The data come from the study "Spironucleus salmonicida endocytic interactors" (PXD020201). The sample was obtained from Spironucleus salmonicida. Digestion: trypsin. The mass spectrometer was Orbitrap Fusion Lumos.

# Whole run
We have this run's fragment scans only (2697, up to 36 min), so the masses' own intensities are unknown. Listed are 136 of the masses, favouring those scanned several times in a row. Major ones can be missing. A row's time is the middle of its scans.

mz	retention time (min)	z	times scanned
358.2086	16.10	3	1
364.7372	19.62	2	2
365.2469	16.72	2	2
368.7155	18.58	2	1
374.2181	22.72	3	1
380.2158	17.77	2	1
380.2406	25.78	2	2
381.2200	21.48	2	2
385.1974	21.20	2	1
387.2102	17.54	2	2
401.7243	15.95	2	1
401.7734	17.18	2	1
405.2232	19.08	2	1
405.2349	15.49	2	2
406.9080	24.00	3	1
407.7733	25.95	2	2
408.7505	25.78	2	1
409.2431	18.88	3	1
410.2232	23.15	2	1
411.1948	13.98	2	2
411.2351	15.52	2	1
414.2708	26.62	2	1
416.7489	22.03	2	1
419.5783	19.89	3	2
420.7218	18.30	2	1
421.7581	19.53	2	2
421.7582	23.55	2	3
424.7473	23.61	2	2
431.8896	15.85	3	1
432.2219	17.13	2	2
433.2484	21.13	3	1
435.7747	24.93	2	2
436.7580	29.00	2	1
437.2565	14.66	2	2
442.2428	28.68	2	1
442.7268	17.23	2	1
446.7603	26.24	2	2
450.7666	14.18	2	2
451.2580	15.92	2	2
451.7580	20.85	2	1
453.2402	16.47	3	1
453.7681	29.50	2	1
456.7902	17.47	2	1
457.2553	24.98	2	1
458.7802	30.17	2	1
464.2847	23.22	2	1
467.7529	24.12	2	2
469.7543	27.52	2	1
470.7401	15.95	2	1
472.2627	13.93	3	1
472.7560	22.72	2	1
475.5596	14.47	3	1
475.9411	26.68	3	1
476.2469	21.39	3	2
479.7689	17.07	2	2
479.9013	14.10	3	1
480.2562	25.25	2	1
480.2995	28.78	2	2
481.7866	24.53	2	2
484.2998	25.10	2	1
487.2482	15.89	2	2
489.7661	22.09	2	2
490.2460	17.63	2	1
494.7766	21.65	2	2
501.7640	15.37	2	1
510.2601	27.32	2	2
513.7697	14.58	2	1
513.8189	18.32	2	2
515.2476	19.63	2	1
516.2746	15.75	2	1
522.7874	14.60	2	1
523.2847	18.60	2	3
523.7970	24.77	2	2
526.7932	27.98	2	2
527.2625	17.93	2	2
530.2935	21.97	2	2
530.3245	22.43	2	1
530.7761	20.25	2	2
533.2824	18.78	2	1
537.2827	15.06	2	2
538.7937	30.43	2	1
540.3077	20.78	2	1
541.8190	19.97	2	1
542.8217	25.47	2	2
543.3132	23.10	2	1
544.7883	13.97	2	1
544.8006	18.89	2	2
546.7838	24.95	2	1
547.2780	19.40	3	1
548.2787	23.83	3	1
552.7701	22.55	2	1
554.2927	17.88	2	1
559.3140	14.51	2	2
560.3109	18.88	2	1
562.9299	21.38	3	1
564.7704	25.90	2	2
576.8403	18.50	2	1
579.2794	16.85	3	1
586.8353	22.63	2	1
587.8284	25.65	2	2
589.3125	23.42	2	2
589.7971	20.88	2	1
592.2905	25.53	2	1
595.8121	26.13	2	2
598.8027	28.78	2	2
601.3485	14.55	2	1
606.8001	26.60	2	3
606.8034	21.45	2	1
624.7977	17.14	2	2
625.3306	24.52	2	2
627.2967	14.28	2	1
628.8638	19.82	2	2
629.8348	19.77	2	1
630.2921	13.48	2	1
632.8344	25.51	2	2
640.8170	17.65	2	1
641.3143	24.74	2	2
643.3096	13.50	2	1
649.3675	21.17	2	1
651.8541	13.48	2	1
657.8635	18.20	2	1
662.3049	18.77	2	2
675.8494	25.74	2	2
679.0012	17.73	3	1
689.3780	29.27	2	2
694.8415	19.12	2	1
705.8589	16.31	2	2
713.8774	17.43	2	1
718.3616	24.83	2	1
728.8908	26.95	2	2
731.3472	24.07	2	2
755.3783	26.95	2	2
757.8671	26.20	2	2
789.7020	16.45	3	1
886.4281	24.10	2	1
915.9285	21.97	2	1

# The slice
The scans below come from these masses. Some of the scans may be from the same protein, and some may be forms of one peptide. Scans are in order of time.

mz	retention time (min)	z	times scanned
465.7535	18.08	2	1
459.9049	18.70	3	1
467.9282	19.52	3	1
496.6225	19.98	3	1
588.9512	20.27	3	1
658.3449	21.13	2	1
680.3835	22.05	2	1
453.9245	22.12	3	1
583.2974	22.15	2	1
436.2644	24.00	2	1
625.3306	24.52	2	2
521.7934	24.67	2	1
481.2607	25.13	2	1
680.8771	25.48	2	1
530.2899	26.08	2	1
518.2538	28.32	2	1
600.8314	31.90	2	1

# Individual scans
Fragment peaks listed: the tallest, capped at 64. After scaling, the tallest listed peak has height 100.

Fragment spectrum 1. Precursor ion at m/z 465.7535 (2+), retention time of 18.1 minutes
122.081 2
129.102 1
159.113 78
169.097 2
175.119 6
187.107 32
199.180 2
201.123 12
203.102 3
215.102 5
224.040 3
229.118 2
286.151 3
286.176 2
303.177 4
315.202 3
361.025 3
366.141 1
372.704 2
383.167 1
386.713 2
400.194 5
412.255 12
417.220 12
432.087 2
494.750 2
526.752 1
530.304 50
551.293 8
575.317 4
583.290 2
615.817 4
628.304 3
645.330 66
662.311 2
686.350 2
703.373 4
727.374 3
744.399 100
Ion assignments:
159.11 a2
169.10 b2-H2O
175.12 y1
187.11 b2
201.12 DI-CO internal
215.10 VD internal
229.12 DI internal
286.15 y2-NH3
286.18 b3
303.18 y2
372.70 y6^2
400.19 y3-NH3
417.22 y3
530.30 y4
628.30 y5-NH3
645.33 y5
727.37 y6-NH3
744.40 y6
What it could be: {"SVVDINQR": 0.99}
Protein: DNA helicase (SS50377_10811, V6LXI7)

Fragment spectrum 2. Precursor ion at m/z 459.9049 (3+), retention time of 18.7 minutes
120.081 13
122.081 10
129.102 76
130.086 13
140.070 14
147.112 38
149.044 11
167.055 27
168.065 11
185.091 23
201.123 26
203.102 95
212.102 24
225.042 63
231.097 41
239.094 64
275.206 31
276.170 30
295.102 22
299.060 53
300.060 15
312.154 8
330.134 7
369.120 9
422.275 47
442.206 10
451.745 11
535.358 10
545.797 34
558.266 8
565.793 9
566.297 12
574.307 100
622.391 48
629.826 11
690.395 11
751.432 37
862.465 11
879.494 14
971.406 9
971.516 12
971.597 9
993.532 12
Ion assignments:
120.08 F immonium
129.10 y1-H2O
130.09 y1-NH3
147.11 y1
201.12 SI internal
203.10 a2
212.10 PN internal
231.10 b2
275.21 y2
276.17 FK internal
422.28 y3
535.36 y4
545.80 y9^2
565.79 y10-NH3^2
566.30 y10-NH3^2 M+1
574.31 y10^2
622.39 y5
629.83 y11-H2O^2
751.43 y6
862.47 y7-NH3
879.49 y7
993.53 y8
What it could be: {"TEGPNQESIFKK": 0.99}
Protein: Uncharacterized protein (SS50377_11109, V6M5T4)

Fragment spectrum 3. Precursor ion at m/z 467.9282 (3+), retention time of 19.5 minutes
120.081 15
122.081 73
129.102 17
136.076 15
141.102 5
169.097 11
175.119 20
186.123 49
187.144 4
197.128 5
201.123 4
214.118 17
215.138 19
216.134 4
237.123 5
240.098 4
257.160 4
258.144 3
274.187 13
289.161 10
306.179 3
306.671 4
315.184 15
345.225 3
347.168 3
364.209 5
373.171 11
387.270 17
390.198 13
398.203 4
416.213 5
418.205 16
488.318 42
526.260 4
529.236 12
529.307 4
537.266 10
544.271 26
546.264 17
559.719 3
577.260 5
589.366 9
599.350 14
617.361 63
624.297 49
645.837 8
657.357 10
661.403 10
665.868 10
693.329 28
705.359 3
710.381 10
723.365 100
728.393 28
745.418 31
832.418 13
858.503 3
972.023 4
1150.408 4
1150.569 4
Ion assignments:
175.12 y1
257.16 y2-NH3
274.19 y2
364.21 y6-H2O^2
387.27 y3
398.20 b4-H2O
416.21 b4
488.32 y4
526.26 b5-H2O
544.27 b5
599.35 y5-H2O
617.36 y5
657.36 b6
665.87 y11^2
728.39 y6-NH3
745.42 y6
858.50 y7
What it could be: {"ASKEQLQETLVR": 0.99}
Protein: Dynamin (SS50377_14011, V6LP58)
Probable second peptide in the scan: NVVSFNEK [z=2] - b2 214.12, y3 390.20, y4 537.27, y5 624.30, y6 723.37

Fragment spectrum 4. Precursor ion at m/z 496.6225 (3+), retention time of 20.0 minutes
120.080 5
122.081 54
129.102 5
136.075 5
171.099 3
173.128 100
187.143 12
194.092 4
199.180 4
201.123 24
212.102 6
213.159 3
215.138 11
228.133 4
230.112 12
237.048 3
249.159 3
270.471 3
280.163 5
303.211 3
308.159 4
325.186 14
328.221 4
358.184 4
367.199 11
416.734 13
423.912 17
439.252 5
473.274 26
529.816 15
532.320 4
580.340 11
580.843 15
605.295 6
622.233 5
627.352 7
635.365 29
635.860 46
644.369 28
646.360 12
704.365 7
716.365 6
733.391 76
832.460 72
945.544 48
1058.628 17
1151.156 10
Ion assignments:
129.10 y1-H2O
173.13 a2
187.14 TI-CO internal
201.12 b2
212.10 QT-H2O internal
213.16 IV internal
215.14 TI internal
228.13 VQ internal
230.11 QT internal
303.21 y2
328.22 TII internal
367.20 y6^2
416.73 y7^2
473.27 y8^2
529.82 y9^2
532.32 y4
580.34 y10^2
580.84 y10^2 M+1
635.37 y11-H2O^2
635.86 y11-NH3^2
644.37 y11^2
646.36 y5
716.37 y6-NH3
733.39 y6
832.46 y7
945.54 y8
1058.63 y9
What it could be: {"TVQTIIVSNTQRK": 0.99}
Protein: Uncharacterized protein (SS50377_11109, V6M5T4)

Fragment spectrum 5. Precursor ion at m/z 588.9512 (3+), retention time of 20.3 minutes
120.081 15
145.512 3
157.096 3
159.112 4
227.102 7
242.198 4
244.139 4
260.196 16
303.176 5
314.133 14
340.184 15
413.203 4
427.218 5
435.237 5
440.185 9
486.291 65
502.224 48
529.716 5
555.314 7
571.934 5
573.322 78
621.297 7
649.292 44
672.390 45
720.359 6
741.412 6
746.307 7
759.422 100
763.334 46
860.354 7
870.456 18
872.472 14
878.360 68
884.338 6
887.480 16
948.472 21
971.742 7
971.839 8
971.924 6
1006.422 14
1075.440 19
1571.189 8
Ion assignments:
120.08 F immonium
227.10 PE internal
244.14 b2
260.20 y2
314.13 SPE internal
340.18 PEL internal
413.20 VSPE internal
427.22 SPEL internal
435.24 y8-H2O^2
486.29 y4
502.22 b4
555.31 y5-H2O
573.32 y5
621.30 a5
649.29 b5
672.39 y6
741.41 y7-H2O
746.31 b6-NH3
759.42 y7
763.33 b6
860.35 b7-H2O
870.46 y8-NH3
878.36 b7
887.48 y8
1006.42 b8
1075.44 b9-H2O
What it could be: {"SREEFNDQSVSPELK": 0.99}
Protein: DNA helicase (SS50377_10811, V6LXI7)

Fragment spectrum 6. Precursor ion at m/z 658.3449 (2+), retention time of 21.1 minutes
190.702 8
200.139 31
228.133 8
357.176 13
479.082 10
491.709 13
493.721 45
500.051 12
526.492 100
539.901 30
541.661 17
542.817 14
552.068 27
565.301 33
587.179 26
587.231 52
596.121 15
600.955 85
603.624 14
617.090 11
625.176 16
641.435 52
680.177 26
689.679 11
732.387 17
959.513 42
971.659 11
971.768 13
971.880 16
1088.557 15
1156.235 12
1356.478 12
Ion assignments:
200.14 a2
228.13 b2
357.18 b3
732.39 y7
959.51 y9
1088.56 y10
What it could be: {"NLENLNETAVAK": 0.90}
Protein: DNA helicase (SS50377_10811, V6LXI7)

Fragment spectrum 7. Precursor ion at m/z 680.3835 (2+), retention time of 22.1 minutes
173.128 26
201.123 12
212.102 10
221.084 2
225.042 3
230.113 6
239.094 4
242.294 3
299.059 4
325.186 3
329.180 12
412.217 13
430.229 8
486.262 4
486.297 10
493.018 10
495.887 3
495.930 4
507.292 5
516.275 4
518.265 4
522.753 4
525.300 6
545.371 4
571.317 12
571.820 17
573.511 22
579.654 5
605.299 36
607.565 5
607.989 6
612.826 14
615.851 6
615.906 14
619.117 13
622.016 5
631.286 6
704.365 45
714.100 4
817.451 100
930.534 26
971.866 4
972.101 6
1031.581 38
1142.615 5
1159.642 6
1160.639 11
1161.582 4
Compared with scan 4, the neutral mass is about 128.09 Da lighter. Recurring here: that scan's b2. Shifted by that mass: scan 4's y5 to 518.27 (y4 here), y6 to 605.30 (y5 here), y7 to 704.37 (y6 here), y8 to 817.45 (y7 here), y9 to 930.53 (y8 here).
Ion assignments:
173.13 a2
201.12 b2
212.10 QT-H2O internal
230.11 QT internal
329.18 b3
412.22 b4-H2O
430.23 b4
507.29 y9-H2O^2
518.27 y4
525.30 b5-H2O
571.32 y10-H2O^2
605.30 y5
704.37 y6
817.45 y7
930.53 y8
1031.58 y9
1142.62 y10-NH3
1159.64 y10
What it could be: {"TVQTIIVSNTQR": 0.99}
Protein: Uncharacterized protein (SS50377_11109, V6M5T4)

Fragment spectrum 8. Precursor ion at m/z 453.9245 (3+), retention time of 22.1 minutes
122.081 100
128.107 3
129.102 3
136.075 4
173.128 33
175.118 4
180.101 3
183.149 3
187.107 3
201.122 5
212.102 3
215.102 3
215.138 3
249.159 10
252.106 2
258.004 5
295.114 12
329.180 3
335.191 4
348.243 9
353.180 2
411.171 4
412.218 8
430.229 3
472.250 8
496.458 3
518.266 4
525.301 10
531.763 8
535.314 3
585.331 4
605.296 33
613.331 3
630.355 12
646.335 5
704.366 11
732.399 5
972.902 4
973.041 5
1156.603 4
The same neutral mass as scan 7, in a different charge state and at about the same time. The peaks in common include scan 7's b2, b3, b4, y4, y5 and y6.
Ion assignments:
173.13 a2
175.12 y1
201.12 b2
329.18 b3
412.22 b4-H2O
430.23 b4
518.27 y4
525.30 b5-H2O
605.30 y5
704.37 y6
What it could be: {"TVQTIIVSNTQR": 0.99}
Protein: Uncharacterized protein (SS50377_11109, V6M5T4)
Probable second peptide in the scan: TVVDNTFLHSTK [z=3] - y3 335.19, y4 472.25, y5 585.33, y6 732.40

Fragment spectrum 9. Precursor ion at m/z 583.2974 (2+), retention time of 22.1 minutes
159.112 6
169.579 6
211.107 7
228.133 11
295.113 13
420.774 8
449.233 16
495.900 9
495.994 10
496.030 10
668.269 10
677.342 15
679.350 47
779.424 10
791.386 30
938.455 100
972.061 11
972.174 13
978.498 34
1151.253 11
Ion assignments:
211.11 b2-NH3
228.13 b2
449.23 y4
677.34 y6
791.39 y7
938.46 y8
What it could be: {"VQFNLDSTNK": 0.90}
Protein: Uncharacterized protein (SS50377_11109, V6M5T4)

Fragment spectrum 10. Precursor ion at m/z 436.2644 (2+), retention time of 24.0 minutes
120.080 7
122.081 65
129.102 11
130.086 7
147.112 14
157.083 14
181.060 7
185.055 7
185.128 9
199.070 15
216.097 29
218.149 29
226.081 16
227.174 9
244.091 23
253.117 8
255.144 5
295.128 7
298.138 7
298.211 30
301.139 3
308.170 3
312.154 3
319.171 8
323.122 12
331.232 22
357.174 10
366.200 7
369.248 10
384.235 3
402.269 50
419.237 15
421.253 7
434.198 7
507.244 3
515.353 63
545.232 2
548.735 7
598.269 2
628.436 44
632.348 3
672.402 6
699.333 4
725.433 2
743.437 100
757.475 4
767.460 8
Ion assignments:
129.10 y1-H2O
130.09 y1-NH3
147.11 y1
185.13 IA internal
216.10 a2
218.15 y2
226.08 b2-H2O
227.17 LI internal
244.09 b2
298.21 LIA internal
331.23 y3
357.17 b3
369.25 IAIA internal
402.27 y4
515.35 y5
628.44 y6
757.48 y7
What it could be: {"NELIAIAK": 0.99}
Protein: Dynamin (SS50377_14011, V6LP58)

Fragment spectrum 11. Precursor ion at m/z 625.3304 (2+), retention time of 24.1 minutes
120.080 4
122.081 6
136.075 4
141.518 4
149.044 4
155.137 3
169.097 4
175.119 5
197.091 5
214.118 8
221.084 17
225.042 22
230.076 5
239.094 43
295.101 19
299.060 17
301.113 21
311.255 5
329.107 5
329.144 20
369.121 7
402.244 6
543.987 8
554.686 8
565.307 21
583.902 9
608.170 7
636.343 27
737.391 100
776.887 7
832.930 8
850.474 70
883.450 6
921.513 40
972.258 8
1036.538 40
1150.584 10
Ion assignments:
136.08 Y immonium
175.12 y1
197.09 b2-NH3
214.12 b2
230.08 ND internal
301.11 NDA internal
329.14 b3
402.24 y3
565.31 y4
636.34 y5
737.39 y6
850.47 y7
921.51 y8
1036.54 y9
1150.58 y10
What it could be: {"VNDALTAYNIR": 0.99}
Protein: Uncharacterized protein (SS50377_11109, V6M5T4)

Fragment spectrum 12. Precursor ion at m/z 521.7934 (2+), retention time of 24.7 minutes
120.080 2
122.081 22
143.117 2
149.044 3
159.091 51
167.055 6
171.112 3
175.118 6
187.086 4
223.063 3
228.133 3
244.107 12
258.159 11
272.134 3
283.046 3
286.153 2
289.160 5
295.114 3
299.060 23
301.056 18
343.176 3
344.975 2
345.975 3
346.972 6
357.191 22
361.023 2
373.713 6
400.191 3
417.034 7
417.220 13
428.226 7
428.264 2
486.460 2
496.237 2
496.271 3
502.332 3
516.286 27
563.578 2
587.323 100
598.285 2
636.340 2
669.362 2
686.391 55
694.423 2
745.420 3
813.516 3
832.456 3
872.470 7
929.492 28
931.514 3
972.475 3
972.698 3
Ion assignments:
143.12 a2
159.09 W immonium
171.11 b2
175.12 y1
228.13 VQ internal
244.11 GW internal
258.16 WV-CO internal
272.13 y2-NH3
286.15 WV internal
289.16 y2
343.18 GWV internal
357.19 b3
400.19 y3-NH3
417.22 y3
428.23 y7-NH3^2
516.29 y4
587.32 y5
669.36 y6-NH3
686.39 y6
872.47 y7
929.49 y8
What it could be: {"LGWVAVQNR": 0.99}
Protein: Dynamin (SS50377_14011, V6LP58)

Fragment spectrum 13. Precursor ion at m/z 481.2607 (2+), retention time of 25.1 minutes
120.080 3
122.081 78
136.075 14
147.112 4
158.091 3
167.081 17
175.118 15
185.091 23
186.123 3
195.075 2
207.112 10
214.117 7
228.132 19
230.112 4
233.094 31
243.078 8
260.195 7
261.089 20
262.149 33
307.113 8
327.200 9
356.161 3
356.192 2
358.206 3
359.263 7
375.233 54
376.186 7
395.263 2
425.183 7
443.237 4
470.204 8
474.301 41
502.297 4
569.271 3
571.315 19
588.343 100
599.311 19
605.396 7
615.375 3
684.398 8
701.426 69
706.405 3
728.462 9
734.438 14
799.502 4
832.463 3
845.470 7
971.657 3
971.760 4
Ion assignments:
158.09 y1-NH3
175.12 y1
186.12 NV-CO internal
214.12 NV internal
228.13 IN internal
233.09 a2
243.08 b2-H2O
261.09 b2
262.15 y2
327.20 INV internal
356.16 b3-H2O
358.21 y3-NH3
375.23 y3
470.20 b4-H2O
474.30 y4
569.27 b5-H2O
571.32 y5-NH3
588.34 y5
684.40 y6-NH3
701.43 y6
832.46 y7
What it could be: {"EMINVLSR": 0.99}
Protein: Dynamin (SS50377_14011, V6LP58)

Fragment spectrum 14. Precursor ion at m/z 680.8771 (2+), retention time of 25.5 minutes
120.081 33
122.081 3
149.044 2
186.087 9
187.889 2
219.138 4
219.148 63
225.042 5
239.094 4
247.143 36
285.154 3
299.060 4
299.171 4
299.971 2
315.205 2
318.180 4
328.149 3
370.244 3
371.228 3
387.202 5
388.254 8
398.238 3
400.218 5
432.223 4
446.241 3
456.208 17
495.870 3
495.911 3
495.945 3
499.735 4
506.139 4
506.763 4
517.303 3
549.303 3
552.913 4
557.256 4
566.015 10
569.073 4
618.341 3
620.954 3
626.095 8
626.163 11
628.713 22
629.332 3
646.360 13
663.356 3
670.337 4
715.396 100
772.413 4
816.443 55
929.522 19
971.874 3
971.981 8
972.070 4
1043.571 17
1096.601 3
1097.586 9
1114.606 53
Ion assignments:
120.08 F immonium
186.09 AN internal
219.15 a2
247.14 b2
285.15 VAN internal
299.17 ANL internal
318.18 b3
328.15 PTE internal
370.24 y3-H2O
371.23 y3-NH3
388.25 y3
398.24 VANL internal
400.22 ANLT internal
432.22 b4
456.21 PTEQ internal
618.34 y5
629.33 b6-NH3
646.36 b6
715.40 y6
816.44 y7
929.52 y8
1043.57 y9
1096.60 y10-H2O
1097.59 y10-NH3
1114.61 y10
What it could be: {"FVANLTPTEQLK": 0.99}
Protein: Uncharacterized protein (SS50377_11109, V6M5T4)

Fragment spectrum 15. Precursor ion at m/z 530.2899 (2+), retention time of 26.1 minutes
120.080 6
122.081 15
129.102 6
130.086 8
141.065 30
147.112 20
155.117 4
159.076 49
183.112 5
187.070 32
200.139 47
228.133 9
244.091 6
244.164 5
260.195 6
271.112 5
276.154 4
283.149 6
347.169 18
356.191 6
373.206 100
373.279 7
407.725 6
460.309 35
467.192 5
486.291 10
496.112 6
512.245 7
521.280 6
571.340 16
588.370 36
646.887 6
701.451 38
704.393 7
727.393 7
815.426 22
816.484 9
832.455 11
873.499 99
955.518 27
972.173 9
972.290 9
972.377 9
Ion assignments:
129.10 y1-H2O
130.09 y1-NH3
147.11 y1
159.08 a2
187.07 b2
244.09 b3
260.20 y2
373.28 y3
460.31 y4
521.28 p-H2O^2
571.34 y5-NH3
588.37 y5
701.45 y6
816.48 y7
873.50 y8
What it could be: {"GEGDIQSLLK": 0.99}
Protein: DNA helicase (SS50377_10811, V6LXI7)

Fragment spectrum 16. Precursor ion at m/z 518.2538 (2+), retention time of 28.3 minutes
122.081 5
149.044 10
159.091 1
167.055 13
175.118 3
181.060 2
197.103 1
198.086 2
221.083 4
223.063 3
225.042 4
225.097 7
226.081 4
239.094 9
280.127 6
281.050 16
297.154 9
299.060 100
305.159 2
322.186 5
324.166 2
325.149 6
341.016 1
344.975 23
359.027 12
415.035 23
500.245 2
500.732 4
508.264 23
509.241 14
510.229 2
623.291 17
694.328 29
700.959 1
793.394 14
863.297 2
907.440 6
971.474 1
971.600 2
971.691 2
Ion assignments:
159.09 W immonium
175.12 y1
225.10 b2-H2O
226.08 b2-NH3
305.16 y2-NH3
322.19 y2
324.17 b3-H2O
325.15 b3-NH3
508.26 y3
509.24 p-H2O^2
510.23 b5-H2O
623.29 y4
694.33 y5
793.39 y6
907.44 y7
What it could be: {"QNVADWFR": 0.99}
Protein: Uncharacterized protein (SS50377_11109, V6M5T4)

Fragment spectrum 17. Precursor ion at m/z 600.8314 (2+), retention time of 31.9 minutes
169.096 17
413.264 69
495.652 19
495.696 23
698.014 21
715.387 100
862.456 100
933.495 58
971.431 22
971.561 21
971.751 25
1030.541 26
Ion assignments:
169.10 PA internal
715.39 y7
862.46 y8
933.50 y9
1030.54 y10
What it could be: {"GLPAFGPMAAIR": 0.90}
Protein: Uncharacterized protein (SS50377_11109, V6M5T4)

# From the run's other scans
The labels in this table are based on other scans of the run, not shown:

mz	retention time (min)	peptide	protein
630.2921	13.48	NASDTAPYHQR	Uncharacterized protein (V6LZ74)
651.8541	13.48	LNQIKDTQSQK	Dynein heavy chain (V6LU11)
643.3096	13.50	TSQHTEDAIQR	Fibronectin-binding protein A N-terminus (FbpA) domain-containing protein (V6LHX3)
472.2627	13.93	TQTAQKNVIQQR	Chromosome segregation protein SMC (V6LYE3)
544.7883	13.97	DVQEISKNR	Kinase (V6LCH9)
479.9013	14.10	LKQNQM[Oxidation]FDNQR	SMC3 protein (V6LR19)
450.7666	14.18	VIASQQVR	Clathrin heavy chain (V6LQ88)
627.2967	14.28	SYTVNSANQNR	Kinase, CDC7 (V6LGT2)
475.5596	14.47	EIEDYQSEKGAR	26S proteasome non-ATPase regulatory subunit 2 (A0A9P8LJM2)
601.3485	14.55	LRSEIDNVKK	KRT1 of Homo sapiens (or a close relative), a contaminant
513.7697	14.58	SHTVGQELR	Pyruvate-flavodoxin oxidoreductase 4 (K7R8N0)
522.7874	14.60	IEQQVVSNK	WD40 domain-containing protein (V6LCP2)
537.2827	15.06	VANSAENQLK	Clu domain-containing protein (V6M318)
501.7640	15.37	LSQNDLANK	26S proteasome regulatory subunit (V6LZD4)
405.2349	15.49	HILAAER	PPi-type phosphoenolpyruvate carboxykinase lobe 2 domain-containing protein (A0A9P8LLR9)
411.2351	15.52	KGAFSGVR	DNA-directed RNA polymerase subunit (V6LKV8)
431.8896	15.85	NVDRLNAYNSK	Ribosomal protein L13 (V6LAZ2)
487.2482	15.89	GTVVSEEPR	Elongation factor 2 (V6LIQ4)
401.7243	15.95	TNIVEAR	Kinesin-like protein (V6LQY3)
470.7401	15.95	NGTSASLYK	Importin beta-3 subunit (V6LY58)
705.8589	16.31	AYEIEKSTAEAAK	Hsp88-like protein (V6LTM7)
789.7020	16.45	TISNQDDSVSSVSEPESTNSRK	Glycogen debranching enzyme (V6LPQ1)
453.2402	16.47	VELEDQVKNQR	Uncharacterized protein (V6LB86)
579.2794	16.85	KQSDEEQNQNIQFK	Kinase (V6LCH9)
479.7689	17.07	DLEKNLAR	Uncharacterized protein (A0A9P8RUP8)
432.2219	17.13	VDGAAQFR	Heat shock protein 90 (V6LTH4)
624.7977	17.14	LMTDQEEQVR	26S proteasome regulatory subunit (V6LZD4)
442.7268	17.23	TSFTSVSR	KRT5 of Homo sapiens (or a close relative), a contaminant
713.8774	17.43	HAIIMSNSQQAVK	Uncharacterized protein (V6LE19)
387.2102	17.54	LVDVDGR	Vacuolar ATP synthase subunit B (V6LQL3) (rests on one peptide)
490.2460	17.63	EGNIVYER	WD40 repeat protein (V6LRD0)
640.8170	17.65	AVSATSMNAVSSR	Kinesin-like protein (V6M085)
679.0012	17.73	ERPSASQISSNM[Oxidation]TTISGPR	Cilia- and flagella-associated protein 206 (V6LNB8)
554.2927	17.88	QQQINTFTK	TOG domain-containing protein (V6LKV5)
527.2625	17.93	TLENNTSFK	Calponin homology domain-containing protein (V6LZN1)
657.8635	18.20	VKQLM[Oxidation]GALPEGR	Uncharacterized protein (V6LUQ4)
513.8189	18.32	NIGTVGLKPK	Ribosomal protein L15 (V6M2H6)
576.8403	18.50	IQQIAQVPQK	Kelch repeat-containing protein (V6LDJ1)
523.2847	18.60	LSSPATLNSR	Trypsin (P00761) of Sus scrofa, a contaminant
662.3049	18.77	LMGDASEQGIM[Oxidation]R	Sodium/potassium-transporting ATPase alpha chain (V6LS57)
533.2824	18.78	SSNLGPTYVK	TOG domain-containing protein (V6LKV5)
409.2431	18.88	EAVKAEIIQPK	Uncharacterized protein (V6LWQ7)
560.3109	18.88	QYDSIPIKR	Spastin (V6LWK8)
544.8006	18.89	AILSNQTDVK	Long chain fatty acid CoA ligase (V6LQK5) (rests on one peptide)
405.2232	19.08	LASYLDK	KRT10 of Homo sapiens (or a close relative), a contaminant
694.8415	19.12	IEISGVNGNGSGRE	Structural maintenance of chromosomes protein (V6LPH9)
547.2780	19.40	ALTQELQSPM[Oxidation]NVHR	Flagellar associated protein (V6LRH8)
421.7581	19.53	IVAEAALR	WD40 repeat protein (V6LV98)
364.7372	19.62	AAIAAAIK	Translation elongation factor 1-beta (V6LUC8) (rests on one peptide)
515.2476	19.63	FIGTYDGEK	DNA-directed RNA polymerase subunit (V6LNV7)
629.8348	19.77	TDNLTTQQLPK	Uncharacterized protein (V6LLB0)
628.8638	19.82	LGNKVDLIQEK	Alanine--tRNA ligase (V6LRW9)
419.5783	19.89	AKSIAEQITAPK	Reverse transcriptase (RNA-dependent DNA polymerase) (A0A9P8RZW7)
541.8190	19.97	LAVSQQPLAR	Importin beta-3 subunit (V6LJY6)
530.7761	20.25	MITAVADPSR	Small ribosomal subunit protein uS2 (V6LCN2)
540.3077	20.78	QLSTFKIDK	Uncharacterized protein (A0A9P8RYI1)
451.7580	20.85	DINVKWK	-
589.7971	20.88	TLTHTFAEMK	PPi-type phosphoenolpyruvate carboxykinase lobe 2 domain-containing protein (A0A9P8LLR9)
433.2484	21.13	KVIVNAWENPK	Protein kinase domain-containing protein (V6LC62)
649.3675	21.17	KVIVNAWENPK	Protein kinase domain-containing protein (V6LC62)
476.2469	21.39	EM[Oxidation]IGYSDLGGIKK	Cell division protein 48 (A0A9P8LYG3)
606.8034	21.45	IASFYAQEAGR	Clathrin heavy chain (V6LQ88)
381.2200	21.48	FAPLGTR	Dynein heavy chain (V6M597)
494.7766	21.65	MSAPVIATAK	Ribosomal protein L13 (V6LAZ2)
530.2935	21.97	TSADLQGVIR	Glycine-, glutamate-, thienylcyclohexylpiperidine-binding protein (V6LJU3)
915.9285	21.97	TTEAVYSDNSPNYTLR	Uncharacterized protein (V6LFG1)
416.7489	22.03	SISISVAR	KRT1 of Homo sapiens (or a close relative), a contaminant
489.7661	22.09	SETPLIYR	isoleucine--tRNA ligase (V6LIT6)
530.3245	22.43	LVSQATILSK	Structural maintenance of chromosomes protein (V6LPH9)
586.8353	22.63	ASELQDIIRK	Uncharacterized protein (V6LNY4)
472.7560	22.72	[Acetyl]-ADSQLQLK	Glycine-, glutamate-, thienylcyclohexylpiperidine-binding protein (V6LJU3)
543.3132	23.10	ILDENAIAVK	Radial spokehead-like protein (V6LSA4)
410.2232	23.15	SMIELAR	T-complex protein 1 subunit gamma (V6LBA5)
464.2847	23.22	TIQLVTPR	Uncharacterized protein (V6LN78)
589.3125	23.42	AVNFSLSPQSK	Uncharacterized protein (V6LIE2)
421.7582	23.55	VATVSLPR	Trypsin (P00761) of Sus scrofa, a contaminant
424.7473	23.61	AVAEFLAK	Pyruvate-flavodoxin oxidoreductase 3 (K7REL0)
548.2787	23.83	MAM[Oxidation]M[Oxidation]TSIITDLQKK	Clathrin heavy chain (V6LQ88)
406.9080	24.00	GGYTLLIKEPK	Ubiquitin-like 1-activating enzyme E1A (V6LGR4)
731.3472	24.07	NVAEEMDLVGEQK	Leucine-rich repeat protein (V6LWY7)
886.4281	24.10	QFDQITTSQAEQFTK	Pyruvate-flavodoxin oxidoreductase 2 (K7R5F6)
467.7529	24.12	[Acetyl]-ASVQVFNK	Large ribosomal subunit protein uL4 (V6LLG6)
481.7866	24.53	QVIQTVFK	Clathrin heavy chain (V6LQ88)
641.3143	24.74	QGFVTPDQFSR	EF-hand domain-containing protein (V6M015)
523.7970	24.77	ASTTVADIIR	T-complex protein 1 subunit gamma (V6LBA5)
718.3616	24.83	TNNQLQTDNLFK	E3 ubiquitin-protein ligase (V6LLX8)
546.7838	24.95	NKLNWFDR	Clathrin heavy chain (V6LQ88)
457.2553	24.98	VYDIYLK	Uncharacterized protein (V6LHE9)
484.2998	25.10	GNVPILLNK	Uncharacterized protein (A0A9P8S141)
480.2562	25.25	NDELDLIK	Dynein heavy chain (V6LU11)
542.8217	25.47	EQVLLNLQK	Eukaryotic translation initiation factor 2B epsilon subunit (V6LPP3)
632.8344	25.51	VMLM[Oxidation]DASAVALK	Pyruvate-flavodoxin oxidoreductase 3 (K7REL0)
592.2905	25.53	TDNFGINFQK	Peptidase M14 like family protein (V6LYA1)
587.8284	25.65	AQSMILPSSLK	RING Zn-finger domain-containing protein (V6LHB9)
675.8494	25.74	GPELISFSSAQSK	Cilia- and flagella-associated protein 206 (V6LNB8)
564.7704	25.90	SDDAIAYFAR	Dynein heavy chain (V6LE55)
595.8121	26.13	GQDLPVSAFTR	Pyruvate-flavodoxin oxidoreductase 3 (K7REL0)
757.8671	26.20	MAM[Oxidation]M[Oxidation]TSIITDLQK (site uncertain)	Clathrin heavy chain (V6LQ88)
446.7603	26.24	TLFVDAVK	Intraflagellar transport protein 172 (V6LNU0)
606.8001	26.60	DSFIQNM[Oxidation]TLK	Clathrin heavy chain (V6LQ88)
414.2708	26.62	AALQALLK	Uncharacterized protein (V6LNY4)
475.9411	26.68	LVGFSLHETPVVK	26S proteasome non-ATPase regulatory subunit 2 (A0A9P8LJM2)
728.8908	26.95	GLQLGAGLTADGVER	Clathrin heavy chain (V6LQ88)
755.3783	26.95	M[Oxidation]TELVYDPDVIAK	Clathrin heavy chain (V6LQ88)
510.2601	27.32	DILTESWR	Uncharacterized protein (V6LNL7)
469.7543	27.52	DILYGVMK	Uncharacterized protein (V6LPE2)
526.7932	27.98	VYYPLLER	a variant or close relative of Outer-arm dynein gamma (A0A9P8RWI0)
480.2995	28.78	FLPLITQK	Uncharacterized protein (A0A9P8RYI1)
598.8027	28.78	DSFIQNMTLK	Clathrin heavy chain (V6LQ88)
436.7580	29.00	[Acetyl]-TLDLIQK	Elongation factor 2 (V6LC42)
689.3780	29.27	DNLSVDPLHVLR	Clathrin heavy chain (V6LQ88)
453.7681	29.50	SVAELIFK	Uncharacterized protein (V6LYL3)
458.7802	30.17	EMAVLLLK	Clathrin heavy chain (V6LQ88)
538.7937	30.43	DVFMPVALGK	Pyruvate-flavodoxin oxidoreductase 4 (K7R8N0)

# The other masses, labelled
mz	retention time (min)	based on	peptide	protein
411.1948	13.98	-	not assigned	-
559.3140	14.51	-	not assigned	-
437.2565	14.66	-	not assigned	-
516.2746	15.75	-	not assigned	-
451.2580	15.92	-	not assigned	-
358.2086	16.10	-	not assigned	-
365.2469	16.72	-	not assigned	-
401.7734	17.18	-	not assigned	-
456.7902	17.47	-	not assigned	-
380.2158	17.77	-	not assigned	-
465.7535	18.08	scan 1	SVVDINQR	DNA helicase (V6LXI7)
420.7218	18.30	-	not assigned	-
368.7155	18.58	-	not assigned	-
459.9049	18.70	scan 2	TEGPNQESIFKK	Uncharacterized protein (V6M5T4)
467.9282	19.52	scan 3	ASKEQLQETLVR	Dynamin (V6LP58)
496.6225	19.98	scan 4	TVQTIIVSNTQRK	Uncharacterized protein (V6M5T4)
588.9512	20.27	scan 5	SREEFNDQSVSPELK	DNA helicase (V6LXI7)
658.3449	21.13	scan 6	NLENLNETAVAK	DNA helicase (V6LXI7)
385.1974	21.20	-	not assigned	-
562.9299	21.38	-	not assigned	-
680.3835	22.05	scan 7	TVQTIIVSNTQR	Uncharacterized protein (V6M5T4)
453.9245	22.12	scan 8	TVQTIIVSNTQR	Uncharacterized protein (V6M5T4)
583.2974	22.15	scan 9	VQFNLDSTNK	Uncharacterized protein (V6M5T4)
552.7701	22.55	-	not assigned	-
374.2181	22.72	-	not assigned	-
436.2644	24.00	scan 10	NELIAIAK	Dynamin (V6LP58)
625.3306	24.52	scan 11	VNDALTAYNIR	Uncharacterized protein (V6M5T4)
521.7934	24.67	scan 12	LGWVAVQNR	Dynamin (V6LP58)
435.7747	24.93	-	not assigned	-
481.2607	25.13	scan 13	EMINVLSR	Dynamin (V6LP58)
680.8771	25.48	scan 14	FVANLTPTEQLK	Uncharacterized protein (V6M5T4)
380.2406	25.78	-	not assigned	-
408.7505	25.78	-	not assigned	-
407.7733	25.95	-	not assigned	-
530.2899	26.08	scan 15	GEGDIQSLLK	DNA helicase (V6LXI7)
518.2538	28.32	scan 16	QNVADWFR	Uncharacterized protein (V6M5T4)
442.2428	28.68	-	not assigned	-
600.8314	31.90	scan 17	GLPAFGPMAAIR	Uncharacterized protein (V6M5T4)

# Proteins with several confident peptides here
- Scans 1, 5, 6 and 15: 4 peptides of DNA helicase (SS50377_10811, V6LXI7). These scans cover residues 114-125, 397-406, 515-529 and 707-714 of its 899 residues.
- Scans 2, 4, 7, 8, 9, 11, 14, 16 and 17: 8 peptides of Uncharacterized protein (SS50377_11109, V6M5T4). These scans cover residues 35-44, 49-60, 546-556, 586-598, 714-725 and 883-902 of its 912 residues.
- Scans 3, 10, 12 and 13: 4 peptides of Dynamin (SS50377_14011, V6LP58). These scans cover residues 242-250, 445-452, 672-683 and 710-717 of its 746 residues.